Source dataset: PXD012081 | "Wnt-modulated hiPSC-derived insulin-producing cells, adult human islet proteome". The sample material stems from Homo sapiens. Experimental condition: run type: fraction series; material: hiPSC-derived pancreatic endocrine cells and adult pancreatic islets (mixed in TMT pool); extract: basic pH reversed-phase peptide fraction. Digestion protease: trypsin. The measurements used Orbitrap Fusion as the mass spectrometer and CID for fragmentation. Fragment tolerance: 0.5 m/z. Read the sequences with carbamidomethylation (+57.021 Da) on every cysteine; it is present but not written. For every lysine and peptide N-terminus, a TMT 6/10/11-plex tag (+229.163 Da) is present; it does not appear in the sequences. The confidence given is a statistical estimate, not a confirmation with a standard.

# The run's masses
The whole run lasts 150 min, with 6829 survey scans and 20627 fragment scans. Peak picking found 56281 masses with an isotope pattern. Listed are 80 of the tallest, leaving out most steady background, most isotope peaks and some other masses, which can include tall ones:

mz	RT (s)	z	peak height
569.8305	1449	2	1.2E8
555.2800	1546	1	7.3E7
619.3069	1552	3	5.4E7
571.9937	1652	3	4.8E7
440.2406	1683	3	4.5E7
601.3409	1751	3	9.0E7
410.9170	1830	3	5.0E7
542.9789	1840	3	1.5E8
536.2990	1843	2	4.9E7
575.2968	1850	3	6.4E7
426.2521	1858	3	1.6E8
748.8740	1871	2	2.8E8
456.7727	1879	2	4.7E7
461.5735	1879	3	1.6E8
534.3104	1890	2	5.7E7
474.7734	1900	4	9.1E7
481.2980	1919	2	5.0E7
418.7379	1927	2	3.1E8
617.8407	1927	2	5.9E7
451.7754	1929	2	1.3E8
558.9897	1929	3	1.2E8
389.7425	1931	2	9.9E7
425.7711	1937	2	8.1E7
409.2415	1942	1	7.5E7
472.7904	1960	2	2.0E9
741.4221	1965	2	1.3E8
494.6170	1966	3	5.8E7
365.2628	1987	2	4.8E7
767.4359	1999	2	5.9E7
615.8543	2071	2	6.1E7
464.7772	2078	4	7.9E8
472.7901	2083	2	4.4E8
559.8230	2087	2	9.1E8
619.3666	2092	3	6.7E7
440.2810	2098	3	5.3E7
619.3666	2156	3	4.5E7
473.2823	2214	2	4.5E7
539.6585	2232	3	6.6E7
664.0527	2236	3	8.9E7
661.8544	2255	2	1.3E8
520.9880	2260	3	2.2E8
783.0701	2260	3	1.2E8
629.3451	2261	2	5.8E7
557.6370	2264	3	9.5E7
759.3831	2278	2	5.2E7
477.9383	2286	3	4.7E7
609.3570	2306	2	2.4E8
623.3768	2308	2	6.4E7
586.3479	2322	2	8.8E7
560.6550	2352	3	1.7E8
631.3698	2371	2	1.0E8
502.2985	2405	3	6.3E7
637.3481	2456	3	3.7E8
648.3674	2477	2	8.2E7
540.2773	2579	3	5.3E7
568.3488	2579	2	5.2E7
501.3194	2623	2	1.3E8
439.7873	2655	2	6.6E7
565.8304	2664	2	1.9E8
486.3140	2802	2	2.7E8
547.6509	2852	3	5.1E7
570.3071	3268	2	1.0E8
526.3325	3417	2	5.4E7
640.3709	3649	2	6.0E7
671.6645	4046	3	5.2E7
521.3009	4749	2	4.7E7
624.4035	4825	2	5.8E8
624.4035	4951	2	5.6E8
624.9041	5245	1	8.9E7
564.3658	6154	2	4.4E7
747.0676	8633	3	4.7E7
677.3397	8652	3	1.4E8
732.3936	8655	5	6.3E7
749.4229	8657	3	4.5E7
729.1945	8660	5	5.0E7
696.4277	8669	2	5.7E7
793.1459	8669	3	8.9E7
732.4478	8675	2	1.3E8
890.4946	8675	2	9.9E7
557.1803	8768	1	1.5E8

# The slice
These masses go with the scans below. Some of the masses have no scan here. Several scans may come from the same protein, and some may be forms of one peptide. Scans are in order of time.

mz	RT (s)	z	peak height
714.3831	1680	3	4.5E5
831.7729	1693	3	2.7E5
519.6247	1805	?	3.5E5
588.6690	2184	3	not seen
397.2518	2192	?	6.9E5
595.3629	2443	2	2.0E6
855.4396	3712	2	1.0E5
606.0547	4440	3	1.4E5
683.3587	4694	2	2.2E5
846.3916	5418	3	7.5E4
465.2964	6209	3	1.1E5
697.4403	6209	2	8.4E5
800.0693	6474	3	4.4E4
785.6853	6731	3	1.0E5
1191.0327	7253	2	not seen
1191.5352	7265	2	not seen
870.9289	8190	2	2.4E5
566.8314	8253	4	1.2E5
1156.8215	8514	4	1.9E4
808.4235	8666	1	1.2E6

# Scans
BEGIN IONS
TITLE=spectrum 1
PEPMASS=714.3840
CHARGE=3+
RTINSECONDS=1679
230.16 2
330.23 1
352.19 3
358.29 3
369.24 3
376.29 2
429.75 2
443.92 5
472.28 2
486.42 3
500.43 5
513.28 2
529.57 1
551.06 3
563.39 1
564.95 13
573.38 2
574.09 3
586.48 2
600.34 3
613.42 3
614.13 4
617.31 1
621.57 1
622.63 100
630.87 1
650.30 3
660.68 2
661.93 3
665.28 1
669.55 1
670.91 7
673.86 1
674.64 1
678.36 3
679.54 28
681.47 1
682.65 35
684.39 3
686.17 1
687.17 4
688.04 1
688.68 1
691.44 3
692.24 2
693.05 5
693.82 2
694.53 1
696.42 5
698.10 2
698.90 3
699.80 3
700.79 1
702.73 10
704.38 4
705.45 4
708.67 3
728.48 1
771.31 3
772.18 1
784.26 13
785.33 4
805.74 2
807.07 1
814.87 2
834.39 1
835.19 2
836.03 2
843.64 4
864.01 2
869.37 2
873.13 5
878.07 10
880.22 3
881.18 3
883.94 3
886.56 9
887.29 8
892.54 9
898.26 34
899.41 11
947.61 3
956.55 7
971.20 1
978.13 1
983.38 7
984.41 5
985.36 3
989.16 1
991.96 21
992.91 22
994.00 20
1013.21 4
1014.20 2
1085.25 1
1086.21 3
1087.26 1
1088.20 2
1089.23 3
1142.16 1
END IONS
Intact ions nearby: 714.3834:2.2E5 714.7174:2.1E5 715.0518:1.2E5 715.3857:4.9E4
Fragment matches: 369.24 = y3, 600.34 = y6, 687.17 = y7, 784.26 = y8, 898.26 = y9, 1013.21 = y10, 892.54 = y15^2, 358.29 = b1, 886.56 = b4, 564.95 = b6^2, 622.63 = b7^2, 679.54 = b8^2, 771.31 = b10^2, 814.87 = b11^2, 887.29 = b13^2, 878.07 = b13-H2O^2, 688.04 = y7 M+1, 785.33 = y8 M+1, 899.41 = y9 M+1, 1014.20 = y10 M+1
Candidate: QNGKLEDNPSSGSPPR (very high)
Protein: CTD small phosphatase-like protein 2 (CTDSPL2, Q05D32)

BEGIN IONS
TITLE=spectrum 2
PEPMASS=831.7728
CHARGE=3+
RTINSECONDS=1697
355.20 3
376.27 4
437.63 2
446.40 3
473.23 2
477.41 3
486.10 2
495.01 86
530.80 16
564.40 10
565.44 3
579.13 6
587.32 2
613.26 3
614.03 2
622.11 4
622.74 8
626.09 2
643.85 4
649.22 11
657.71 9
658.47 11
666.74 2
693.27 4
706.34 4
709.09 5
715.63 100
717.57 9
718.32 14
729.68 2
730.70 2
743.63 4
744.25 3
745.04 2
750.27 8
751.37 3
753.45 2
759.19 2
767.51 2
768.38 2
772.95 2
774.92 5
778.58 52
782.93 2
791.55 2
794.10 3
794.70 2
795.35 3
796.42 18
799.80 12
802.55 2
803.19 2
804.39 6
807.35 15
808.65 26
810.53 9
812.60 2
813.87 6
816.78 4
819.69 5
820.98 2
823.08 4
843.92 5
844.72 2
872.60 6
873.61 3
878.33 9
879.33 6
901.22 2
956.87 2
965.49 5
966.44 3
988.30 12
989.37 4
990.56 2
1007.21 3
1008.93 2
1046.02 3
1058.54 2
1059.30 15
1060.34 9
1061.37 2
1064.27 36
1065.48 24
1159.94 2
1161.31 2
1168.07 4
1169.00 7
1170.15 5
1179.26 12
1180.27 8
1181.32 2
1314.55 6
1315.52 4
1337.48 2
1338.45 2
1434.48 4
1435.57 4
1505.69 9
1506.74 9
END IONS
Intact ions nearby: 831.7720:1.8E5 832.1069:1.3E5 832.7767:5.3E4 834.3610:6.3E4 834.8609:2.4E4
Fragment matches: 376.27 = y1, 477.41 = y2, 564.40 = y3, 693.27 = y4, 750.27 = y5, 807.35 = y6, 878.33 = y7, 1064.27 = y9, 1179.26 = y10, 1434.48 = y13, 718.32 = y13^2, 1505.69 = y14, 753.45 = y14^2, 810.53 = y15^2, 658.47 = b2, 988.30 = b6, 495.01 = b6^2, 530.80 = b7^2, 1314.55 = b10, 657.71 = b10^2, 715.63 = b11^2, 808.65 = b13^2, 843.92 = b14^2, 965.49 = b17^2, 649.22 = b10-NH3^2 or b10-H2O^2, 799.80 = b13-NH3^2 or b13-H2O^2, 1059.30 = b19^2 or b7, 565.44 = y3 M+1, 751.37 = y5 M+1, 879.33 = y7 M+1, 1180.27 = y10 M+1, 1315.52 = b10 M+1, 1435.57 = y13 M+1, 1506.74 = y14 M+1
Candidate: KAGGTDAPSAN[+0.9840]GEAGGESTK (high)
Protein: DnaJ homolog subfamily B member 12 (DNAJB12, Q9NXW2)

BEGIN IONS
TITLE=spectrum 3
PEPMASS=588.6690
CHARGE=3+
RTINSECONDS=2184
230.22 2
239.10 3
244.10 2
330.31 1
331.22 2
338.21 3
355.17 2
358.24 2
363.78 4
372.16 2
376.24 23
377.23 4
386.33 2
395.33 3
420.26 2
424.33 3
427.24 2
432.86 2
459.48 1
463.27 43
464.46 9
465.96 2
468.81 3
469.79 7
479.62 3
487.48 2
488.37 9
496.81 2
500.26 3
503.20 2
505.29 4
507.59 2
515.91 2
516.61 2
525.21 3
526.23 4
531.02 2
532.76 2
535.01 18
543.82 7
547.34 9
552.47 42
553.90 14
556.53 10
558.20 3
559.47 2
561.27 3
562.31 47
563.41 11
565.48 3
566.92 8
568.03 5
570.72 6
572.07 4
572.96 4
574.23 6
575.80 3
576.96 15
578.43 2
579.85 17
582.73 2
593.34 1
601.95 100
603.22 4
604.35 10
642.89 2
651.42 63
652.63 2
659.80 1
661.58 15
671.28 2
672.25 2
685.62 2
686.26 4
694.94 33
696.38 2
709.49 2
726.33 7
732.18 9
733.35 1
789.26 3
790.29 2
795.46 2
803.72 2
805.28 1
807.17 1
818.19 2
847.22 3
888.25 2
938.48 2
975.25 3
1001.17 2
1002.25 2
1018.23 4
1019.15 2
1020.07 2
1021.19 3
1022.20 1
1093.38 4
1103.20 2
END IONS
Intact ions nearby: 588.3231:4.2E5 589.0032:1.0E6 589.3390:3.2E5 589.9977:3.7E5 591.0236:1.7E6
Fragment matches: 376.24 = y1, 463.27 = y2, 562.31 = y3, 661.58 = y4, 505.29 = b3, 604.35 = b4, 424.33 = b6^2, 488.37 = b7^2, 552.47 = b8^2, 601.95 = b9^2, 651.42 = b10^2, 694.94 = b11^2, 377.23 = y1 M+1, 464.46 = y2 M+1, 563.41 = y3 M+1
Candidate: SSTVQDQQVVSK (very high)
Protein: Actin-binding protein WASF3 (WASF3, Q9UPY6)

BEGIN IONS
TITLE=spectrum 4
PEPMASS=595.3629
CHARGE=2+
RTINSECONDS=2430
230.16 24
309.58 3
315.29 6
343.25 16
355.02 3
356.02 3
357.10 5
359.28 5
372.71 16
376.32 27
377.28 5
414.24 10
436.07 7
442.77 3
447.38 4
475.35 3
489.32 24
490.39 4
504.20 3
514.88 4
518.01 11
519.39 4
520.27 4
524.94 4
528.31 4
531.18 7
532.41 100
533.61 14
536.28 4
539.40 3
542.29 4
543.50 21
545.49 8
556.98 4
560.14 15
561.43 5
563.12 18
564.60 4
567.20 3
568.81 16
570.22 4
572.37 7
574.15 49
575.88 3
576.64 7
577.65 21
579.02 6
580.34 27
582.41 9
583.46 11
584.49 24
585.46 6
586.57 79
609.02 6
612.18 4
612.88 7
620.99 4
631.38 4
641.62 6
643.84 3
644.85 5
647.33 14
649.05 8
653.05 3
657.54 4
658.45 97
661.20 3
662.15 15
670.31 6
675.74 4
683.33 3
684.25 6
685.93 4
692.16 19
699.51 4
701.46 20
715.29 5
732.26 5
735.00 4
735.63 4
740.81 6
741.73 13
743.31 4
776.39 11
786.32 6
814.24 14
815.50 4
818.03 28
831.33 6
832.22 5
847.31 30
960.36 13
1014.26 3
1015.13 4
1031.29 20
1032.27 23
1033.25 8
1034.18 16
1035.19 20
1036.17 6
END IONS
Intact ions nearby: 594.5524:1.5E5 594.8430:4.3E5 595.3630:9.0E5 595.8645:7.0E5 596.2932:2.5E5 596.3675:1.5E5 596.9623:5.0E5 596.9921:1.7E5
Fragment matches: 376.32 = y1, 475.35 = y2, 532.41 = y3, 647.33 = y4, 776.39 = y5, 847.31 = y6, 343.25 = b1, 414.24 = b2, 543.50 = b3, 658.45 = b4, 359.28 = y1-NH3, 315.29 = a1, 586.57 = prec-H2O^2, 377.28 = y1 M+1, 533.61 = y3 M+1
Candidate: LAEDGVK (very high)
Protein: Arylsulfatase L (ARSL, P51690)

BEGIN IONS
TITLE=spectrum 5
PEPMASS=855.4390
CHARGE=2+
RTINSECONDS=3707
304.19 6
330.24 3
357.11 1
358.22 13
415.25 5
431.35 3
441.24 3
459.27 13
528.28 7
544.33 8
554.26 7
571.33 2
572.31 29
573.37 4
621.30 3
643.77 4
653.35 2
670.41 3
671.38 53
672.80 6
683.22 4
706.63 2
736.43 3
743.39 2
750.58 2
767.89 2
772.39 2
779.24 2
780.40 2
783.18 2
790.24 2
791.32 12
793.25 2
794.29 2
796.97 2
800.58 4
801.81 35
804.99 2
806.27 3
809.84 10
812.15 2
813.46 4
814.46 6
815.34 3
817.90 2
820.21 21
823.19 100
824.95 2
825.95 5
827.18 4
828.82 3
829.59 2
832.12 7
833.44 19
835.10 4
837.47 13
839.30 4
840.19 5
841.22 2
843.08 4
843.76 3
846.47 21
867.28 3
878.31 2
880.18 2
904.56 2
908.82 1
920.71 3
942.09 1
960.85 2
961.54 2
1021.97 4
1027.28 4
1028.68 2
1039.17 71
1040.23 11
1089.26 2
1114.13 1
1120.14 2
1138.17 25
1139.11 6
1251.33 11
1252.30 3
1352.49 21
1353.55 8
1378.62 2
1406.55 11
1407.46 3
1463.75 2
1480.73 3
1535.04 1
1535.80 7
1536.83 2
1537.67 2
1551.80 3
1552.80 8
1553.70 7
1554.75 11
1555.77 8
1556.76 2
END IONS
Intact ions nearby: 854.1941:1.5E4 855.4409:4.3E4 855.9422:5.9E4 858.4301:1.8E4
Fragment matches: 304.19 = y2, 683.22 = y5, 1039.17 = y8, 1138.17 = y9, 1251.33 = y10, 1352.49 = y11, 358.22 = b1, 459.27 = b2, 572.31 = b3, 671.38 = b4, 867.28 = b6, 1406.55 = b10, 1535.80 = b11, 441.24 = b2-H2O, 554.26 = b3-H2O, 653.35 = b4-H2O, 330.24 = a1, 544.33 = a3, 846.47 = prec-H2O^2, 573.37 = b3 M+1, 1040.23 = y8 M+1, 1139.11 = y9 M+1, 1252.30 = y10 M+1, 1353.55 = y11 M+1, 1407.46 = b10 M+1, 1536.83 = b11 M+1
Candidate: QTIVPVCSYEER (very high)
Protein: GDNF family receptor alpha-1 (GFRA1, P56159)

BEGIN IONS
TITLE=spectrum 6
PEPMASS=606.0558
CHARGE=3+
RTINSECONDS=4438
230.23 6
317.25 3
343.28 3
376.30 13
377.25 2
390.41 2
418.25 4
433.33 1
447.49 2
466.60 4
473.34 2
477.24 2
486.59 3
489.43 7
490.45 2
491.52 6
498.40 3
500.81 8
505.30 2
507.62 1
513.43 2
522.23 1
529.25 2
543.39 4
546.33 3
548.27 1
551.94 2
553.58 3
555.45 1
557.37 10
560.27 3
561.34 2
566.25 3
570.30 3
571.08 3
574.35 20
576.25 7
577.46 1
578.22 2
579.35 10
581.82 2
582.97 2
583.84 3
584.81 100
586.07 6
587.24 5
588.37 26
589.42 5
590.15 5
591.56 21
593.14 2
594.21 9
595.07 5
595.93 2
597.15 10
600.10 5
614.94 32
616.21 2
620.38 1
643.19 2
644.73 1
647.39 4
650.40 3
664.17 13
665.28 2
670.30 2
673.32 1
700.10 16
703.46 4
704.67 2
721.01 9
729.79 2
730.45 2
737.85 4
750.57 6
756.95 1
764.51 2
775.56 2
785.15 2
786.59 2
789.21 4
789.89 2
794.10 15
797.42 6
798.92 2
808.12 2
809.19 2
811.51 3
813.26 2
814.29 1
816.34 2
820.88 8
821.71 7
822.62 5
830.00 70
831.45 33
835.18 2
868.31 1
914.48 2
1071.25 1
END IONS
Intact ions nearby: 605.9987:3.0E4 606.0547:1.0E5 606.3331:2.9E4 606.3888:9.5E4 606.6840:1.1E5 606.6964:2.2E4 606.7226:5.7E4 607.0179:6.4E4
Fragment matches: 376.30 = y1, 489.43 = y2, 588.37 = y3, 703.46 = y4, 700.10 = y8^2, 750.57 = y9^2, 317.25 = b1, 418.25 = b2, 557.37 = b6^2, 614.94 = b7^2, 664.17 = b8^2, 721.01 = b9^2, 377.25 = y1 M+1, 490.45 = y2 M+1, 589.42 = y3 M+1
Candidate: STPQKLDVIK (very high)
Protein: Serine/threonine-protein kinase Nek9 (NEK9, Q8TD19)

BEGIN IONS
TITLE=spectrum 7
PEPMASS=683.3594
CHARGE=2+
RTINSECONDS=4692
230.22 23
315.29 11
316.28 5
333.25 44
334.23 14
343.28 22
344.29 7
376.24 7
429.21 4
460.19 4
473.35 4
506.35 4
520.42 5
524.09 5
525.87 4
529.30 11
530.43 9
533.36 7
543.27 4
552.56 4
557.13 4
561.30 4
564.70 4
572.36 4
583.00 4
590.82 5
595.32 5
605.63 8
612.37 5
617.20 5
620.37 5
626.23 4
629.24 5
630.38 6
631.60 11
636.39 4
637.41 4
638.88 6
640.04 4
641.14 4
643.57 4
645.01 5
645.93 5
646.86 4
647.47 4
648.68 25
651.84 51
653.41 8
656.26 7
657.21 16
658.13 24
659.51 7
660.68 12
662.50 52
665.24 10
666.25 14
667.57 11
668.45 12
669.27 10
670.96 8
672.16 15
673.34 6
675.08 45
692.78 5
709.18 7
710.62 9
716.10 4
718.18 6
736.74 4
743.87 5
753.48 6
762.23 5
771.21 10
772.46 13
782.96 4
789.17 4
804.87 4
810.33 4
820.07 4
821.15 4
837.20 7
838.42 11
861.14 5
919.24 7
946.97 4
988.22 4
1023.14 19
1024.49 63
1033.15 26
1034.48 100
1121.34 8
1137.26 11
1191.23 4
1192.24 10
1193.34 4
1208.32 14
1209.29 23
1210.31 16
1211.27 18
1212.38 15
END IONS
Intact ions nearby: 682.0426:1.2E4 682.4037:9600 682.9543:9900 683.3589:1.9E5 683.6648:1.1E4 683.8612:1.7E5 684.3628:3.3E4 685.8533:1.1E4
Fragment matches: 333.25 = y3, 595.32 = y5, 709.18 = y6, 837.20 = y7, 1023.14 = y8, 343.28 = b1, 529.30 = b2, 657.21 = b3, 771.21 = b4, 315.29 = a1, 629.24 = a3, 675.08 = prec-NH3^2
Candidate: IWQNFDSAR (very high)
Protein: Regulatory-associated protein of mTOR (RPTOR, Q8N122)

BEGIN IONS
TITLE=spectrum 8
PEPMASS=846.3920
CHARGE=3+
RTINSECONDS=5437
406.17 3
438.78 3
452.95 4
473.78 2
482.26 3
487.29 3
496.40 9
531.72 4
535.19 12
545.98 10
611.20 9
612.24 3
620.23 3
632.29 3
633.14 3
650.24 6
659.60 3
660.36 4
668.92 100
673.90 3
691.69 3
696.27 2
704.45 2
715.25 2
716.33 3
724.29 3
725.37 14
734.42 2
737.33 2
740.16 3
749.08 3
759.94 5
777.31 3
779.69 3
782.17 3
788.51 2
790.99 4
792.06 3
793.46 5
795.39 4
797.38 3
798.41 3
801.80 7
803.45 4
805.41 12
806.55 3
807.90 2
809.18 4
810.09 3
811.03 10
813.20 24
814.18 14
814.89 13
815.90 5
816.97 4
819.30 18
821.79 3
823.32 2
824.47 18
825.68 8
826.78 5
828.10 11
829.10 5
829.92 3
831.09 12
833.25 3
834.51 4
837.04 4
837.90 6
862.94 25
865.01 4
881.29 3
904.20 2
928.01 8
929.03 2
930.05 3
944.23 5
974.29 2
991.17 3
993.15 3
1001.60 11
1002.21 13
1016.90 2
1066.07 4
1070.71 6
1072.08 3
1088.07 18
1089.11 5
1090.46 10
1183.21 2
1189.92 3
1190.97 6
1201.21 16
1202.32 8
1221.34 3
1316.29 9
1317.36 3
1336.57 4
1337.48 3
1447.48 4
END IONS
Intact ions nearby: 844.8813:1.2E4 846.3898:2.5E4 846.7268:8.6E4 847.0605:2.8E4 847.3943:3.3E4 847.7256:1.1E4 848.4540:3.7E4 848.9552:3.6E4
Fragment matches: 535.19 = y5, 813.20 = y7, 1088.07 = y9, 1201.21 = y10, 1316.29 = y11, 1447.48 = y12, 904.20 = b5, 496.40 = b6^2, 1090.46 = b7, 545.98 = b7^2, 1221.34 = b8, 611.20 = b8^2, 1336.57 = b9, 668.92 = b9^2, 725.37 = b10^2, 805.41 = b11^2, 862.94 = b12^2, 1002.21 = b14^2, 814.18 = y7 M+1, 1089.11 = y9 M+1, 1202.32 = y10 M+1, 1317.36 = y11 M+1, 1337.48 = b9 M+1
Candidate: RIQNYSVMDICDYDESSGR (very high)
Protein: Dipeptidyl peptidase 4 (DPP4, P27487)

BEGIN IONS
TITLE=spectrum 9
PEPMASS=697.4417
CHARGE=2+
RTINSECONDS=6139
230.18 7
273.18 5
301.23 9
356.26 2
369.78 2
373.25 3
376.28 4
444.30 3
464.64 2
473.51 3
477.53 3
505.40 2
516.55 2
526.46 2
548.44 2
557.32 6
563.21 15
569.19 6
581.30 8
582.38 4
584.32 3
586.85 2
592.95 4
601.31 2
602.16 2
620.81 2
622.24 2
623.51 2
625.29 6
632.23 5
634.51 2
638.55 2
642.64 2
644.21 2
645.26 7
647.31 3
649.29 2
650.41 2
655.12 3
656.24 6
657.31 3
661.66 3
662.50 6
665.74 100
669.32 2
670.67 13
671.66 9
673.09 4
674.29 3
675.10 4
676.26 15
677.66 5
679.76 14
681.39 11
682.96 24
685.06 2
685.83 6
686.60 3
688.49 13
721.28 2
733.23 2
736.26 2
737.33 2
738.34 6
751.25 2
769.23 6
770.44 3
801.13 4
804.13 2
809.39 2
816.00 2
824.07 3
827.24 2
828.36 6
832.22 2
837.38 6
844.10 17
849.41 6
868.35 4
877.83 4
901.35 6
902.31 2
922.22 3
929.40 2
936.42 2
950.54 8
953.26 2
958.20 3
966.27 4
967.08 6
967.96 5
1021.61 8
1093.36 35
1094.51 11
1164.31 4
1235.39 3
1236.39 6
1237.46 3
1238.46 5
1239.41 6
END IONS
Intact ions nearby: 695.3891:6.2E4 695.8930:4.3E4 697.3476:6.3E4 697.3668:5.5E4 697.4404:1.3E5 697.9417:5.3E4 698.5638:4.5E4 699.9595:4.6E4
Fragment matches: 373.25 = y3, 444.30 = y4, 557.32 = y5, 656.24 = y6, 1093.36 = y10, 301.23 = b1, 625.29 = b4, 738.34 = b5, 837.38 = b6, 950.54 = b7, 1021.61 = b8, 721.28 = b5-NH3, 273.18 = a1, 688.49 = prec-H2O^2, 1094.51 = y10 M+1
Candidate: APQVLVLAPTR (very high)
Protein: Nucleolar RNA helicase 2 (DDX21, Q9NR30)

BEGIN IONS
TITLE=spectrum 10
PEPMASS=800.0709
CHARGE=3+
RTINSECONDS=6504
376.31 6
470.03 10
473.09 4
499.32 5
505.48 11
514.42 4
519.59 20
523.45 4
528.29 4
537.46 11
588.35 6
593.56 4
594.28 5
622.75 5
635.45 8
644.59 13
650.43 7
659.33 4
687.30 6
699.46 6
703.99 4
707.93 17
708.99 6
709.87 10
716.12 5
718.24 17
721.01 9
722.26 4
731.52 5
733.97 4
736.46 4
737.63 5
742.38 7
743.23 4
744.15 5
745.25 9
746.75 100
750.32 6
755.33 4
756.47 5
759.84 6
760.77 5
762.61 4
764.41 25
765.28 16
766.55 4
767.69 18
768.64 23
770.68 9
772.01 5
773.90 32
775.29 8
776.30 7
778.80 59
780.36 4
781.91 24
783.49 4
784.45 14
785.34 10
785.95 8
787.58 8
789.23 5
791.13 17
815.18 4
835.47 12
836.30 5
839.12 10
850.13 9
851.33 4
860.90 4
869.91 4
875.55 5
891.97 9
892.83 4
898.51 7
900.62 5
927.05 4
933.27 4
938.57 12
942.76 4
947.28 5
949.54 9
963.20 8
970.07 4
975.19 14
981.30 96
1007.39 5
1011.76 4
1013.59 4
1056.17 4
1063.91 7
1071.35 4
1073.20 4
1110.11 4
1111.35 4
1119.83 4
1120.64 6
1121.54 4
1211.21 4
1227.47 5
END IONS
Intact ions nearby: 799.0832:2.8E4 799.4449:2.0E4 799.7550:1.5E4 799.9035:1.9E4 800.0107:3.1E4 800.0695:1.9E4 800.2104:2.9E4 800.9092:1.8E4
Fragment matches: 376.31 = y4, 505.48 = y5, 499.32 = b2, 784.45 = b5, 537.46 = b7^2, 644.59 = b9^2, 839.12 = b12^2, 635.45 = b9-H2O^2, 718.24 = b10^2 or y13-H2O^2
Candidate: RLTPSCEITFIESEEGSGR at M+1 (very high)
Protein: Hexokinase-4 (GCK, P35557)

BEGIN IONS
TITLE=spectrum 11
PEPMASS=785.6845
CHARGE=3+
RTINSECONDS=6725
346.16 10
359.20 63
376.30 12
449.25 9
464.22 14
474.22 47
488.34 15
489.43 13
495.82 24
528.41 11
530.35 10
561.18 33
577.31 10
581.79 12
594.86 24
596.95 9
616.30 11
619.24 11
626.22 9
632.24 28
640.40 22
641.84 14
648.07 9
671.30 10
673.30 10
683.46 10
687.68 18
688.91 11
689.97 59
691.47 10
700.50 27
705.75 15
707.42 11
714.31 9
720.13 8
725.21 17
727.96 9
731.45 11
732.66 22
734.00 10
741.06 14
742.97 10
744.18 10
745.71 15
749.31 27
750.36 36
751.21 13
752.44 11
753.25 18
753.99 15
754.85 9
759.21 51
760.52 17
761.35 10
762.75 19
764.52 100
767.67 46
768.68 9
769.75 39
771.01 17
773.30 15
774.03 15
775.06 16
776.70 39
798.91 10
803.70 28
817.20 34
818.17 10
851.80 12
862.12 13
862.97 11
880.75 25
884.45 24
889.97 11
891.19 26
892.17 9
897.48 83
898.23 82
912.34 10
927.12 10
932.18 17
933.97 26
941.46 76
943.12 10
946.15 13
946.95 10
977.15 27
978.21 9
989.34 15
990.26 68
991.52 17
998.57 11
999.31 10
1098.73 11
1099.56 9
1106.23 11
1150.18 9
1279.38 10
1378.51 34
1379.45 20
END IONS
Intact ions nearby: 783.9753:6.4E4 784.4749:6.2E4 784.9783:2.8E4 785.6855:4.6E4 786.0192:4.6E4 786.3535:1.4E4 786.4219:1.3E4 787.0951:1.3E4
Fragment matches: 359.20 = y3, 474.22 = y4, 561.18 = y5, 632.24 = y6, 817.20 = y8, 683.46 = y12^2, 732.66 = y13^2, 933.97 = y16^2, 891.19 = b5, 990.26 = b6, 1279.38 = b8, 1378.51 = b9, 689.97 = b9^2, 769.75 = b10^2, 897.48 = b13^2, 941.46 = b14^2, 818.17 = y8 M+1, 892.17 = b5 M+1, 1379.45 = b9 M+1
Candidate: CVECIVCEVCGQASDPSR (very high)
Protein: Histone-lysine N-methyltransferase 2D (KMT2D, O14686)

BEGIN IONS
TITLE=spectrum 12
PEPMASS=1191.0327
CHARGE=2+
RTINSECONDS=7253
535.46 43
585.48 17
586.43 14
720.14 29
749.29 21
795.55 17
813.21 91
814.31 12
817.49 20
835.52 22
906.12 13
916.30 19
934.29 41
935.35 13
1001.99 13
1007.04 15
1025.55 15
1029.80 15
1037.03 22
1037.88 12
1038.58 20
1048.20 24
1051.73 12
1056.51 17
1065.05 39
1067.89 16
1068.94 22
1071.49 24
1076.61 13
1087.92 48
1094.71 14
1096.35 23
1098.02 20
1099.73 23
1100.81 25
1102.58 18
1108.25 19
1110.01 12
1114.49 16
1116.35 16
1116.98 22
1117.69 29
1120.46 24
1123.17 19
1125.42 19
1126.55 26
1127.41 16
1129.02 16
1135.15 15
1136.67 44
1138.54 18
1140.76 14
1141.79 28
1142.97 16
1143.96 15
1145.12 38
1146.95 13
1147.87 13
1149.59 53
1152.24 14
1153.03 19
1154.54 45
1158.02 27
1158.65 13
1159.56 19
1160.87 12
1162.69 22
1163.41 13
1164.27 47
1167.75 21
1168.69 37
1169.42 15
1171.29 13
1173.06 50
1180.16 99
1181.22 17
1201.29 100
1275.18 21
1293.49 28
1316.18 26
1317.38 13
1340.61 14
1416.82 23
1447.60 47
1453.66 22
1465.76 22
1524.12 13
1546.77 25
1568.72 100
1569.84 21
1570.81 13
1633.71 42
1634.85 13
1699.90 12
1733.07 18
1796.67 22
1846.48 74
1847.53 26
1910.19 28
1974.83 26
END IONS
Against scan 8, this peptide measures about 156.10 Da lighter. Recurring here: that scan's y7, y9, y10, y11 and y12. Moved by the same mass: that scan's b7 to 934.29 (b6 here), b9 to 1180.16 (b8 here).
Fragment matches: 813.21 = y7, 1087.92 = y9, 1201.29 = y10, 1316.18 = y11, 1447.60 = y12, 1633.71 = y14, 1796.67 = y15, 934.29 = b6, 1180.16 = b8, 1293.49 = b9, 1453.66 = b10, 1568.72 = b11, 1846.48 = b13, 916.30 = b6-H2O, 1163.41 = b8-NH3, 814.31 = y7 M+1, 935.35 = b6 M+1, 1181.22 = b8 M+1, 1569.84 = b11 M+1, 1634.85 = y14 M+1, 1847.53 = b13 M+1
Candidate: IQNYSVMDICDYDESSGR (very high)
Protein: Dipeptidyl peptidase 4 (DPP4, P27487)

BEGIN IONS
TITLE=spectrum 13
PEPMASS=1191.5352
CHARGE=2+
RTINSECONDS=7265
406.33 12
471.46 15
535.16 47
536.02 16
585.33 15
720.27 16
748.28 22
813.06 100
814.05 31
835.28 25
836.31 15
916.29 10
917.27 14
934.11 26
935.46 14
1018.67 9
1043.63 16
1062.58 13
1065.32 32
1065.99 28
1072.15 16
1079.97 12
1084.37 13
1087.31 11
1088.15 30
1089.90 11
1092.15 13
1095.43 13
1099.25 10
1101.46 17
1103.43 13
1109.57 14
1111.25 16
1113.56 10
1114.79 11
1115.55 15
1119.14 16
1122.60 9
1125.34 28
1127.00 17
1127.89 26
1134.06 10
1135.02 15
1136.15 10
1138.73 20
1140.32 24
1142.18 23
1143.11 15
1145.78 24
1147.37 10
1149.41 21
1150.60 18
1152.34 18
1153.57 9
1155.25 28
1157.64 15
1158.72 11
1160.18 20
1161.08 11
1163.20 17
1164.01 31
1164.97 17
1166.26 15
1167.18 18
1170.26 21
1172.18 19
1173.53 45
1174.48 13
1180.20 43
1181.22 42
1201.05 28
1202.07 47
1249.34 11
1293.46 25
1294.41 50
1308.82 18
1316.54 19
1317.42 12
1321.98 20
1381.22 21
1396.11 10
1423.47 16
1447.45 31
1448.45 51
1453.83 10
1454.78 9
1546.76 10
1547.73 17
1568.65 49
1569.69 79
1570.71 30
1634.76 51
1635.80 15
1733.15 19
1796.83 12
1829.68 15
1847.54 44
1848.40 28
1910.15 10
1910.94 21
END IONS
Fragment matches: 535.16 = y5, 813.06 = y7, 1088.15 = y9, 1447.45 = y12, 585.33 = b3, 748.28 = b4, 835.28 = b5, 934.11 = b6, 1065.32 = b7, 1180.20 = b8, 1293.46 = b9, 1568.65 = b11, 916.29 = b6-H2O, 917.27 = b6-NH3, 1163.20 = b8-NH3, 720.27 = a4, 1152.34 = a8, 536.02 = y5 M+1, 814.05 = y7 M+1, 836.31 = b5 M+1
Candidate: IQNYSVMDICDYDESSGR at M+1 (very high)
Protein: Dipeptidyl peptidase 4 (DPP4, P27487)

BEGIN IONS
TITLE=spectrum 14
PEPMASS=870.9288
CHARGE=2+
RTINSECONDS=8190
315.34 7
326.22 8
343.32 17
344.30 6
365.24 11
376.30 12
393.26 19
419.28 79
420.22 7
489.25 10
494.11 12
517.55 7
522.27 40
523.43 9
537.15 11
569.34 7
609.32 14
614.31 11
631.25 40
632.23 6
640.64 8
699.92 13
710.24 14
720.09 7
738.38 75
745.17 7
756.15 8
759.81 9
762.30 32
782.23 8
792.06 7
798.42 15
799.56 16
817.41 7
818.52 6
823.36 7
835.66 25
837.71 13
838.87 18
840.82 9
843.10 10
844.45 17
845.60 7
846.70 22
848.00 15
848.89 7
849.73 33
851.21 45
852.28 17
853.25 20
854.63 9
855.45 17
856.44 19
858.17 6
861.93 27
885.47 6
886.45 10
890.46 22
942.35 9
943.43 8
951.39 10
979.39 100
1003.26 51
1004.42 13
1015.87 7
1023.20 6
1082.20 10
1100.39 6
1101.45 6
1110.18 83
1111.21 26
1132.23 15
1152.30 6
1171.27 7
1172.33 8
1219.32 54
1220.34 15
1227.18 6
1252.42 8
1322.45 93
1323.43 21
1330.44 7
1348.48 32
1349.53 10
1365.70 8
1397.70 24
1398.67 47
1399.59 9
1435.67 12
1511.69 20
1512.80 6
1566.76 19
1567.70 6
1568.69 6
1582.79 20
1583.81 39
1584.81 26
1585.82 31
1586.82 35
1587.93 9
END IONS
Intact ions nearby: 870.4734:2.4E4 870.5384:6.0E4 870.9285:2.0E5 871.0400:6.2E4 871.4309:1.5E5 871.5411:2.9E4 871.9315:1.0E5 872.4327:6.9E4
Fragment matches: 419.28 = y3, 631.25 = y5, 762.30 = y6, 890.46 = y7, 1003.26 = y8, 1132.23 = y9, 1219.32 = y10, 1348.48 = y11, 393.26 = b1, 522.27 = b2, 609.32 = b3, 738.38 = b4, 851.21 = b5, 979.39 = b6, 1322.45 = b9, 1435.67 = b10, 1566.76 = b11, 745.17 = y6-NH3, 1330.44 = y11-H2O, 720.09 = b4-H2O, 365.24 = a1, 494.11 = a2, 710.24 = a4, 823.36 = a5, 861.93 = prec-H2O^2, 420.22 = y3 M+1, 523.43 = b2 M+1, 632.23 = y5 M+1, 852.28 = b5 M+1, 1004.42 = y8 M+1, 1220.34 = y10 M+1, 1323.43 = b9 M+1, 1349.53 = y11 M+1, 1567.70 = b11 M+1
Candidate: YESELQMPDIMR (very high)
Protein: N-alpha-acetyltransferase 30 (NAA30, Q147X3)

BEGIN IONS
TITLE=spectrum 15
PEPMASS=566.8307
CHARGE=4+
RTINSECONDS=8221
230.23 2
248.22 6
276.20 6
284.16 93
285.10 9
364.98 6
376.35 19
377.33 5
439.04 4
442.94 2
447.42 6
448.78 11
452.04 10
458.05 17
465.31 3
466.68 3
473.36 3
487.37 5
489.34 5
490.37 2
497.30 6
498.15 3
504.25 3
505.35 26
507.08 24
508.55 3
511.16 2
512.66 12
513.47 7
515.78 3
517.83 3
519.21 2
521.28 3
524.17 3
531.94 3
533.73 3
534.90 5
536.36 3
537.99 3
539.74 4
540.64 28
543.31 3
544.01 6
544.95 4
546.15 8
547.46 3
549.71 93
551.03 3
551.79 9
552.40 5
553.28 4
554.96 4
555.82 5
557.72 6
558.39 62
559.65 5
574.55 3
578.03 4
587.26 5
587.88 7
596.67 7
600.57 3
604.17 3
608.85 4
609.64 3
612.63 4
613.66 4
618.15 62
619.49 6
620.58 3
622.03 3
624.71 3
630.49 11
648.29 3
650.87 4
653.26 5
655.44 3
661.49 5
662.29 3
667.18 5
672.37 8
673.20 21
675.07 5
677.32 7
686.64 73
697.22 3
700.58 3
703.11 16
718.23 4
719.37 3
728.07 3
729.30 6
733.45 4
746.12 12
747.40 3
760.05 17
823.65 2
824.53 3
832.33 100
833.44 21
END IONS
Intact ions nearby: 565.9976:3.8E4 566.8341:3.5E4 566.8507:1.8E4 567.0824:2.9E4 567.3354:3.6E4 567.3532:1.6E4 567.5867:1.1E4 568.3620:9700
Fragment matches: nothing assigned
Candidate: unknown

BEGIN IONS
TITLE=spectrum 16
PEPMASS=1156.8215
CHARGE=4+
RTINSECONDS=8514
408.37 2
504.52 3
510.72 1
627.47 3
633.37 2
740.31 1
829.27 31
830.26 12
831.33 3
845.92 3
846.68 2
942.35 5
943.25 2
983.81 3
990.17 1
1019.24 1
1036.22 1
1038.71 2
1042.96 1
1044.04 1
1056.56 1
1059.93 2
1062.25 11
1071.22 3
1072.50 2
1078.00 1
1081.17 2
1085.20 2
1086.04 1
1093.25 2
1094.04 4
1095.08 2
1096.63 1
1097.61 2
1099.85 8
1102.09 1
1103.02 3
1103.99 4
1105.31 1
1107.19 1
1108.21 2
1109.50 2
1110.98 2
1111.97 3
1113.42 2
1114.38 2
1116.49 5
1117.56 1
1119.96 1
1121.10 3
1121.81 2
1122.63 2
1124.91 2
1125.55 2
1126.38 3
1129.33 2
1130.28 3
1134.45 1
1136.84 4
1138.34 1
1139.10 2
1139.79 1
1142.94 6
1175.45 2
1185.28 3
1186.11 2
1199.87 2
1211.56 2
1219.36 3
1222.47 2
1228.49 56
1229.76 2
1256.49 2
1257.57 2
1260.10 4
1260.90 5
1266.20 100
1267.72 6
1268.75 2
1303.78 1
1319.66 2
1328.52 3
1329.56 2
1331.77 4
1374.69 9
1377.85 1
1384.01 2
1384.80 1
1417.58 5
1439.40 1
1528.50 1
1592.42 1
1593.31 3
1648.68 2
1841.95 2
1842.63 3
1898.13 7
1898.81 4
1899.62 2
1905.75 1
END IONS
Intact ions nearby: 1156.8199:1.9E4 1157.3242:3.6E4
Fragment matches: 633.37 = y3, 829.27 = y5, 942.35 = y6, 1328.52 = y9, 1116.49 = b6, 627.47 = b7^2, 1062.25 = b25^3, 1228.49 = b29^3, 1898.13 = b30^2, 1266.20 = b30^3, 1374.69 = b21-H2O^2, 830.26 = y5 M+1, 943.25 = y6 M+1, 1117.56 = b6 M+1, 1329.56 = y9 M+1
Candidate: LKN[+0.9840]GFPHPEPDCNPSEAASEESNSEIEQEIPVEQK (high)
Protein: Nucleolar RNA helicase 2 (DDX21, Q9NR30)

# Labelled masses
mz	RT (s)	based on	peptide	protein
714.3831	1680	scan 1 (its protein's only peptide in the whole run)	QNGKLEDNPSSGSPPR	CTDSPL2 (rests on one peptide)
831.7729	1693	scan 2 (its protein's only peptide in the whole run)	KAGGTDAPSAN[+0.9840]GEAGGESTK	DNAJB12 (rests on one peptide)
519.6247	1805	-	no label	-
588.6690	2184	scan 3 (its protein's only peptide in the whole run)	SSTVQDQQVVSK	WASF3 (rests on one peptide)
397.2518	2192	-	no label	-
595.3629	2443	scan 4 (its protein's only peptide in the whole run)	LAEDGVK	ARSL (rests on one peptide)
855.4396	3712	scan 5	QTIVPVCSYEER	GFRA1
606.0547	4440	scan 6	STPQKLDVIK	NEK9
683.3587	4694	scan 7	IWQNFDSAR	RPTOR
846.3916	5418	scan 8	RIQNYSVMDICDYDESSGR	DPP4
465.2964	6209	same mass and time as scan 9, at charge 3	APQVLVLAPTR	DDX21
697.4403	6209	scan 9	APQVLVLAPTR	DDX21
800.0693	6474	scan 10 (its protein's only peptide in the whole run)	RLTPSCEITFIESEEGSGR at M+1	GCK (rests on one peptide)
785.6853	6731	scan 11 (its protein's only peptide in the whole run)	CVECIVCEVCGQASDPSR	KMT2D (rests on one peptide)
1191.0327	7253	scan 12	IQNYSVMDICDYDESSGR	DPP4
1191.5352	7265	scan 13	IQNYSVMDICDYDESSGR at M+1	DPP4
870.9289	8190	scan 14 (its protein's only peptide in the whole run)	YESELQMPDIMR	NAA30 (rests on one peptide)
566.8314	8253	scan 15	no label	-
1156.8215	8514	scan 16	LKN[+0.9840]GFPHPEPDCNPSEAASEESNSEIEQEIPVEQK	DDX21
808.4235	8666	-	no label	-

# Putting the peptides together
- Scans 8, 12 and 13: 2 peptides of Dipeptidyl peptidase 4 (DPP4, P27487). These scans cover residues 318-336 of its 766 residues.
- Scans 9 and 16: 2 peptides of Nucleolar RNA helicase 2 (DDX21, Q9NR30). These scans cover residues 150-184 and 260-270 of its 783 residues.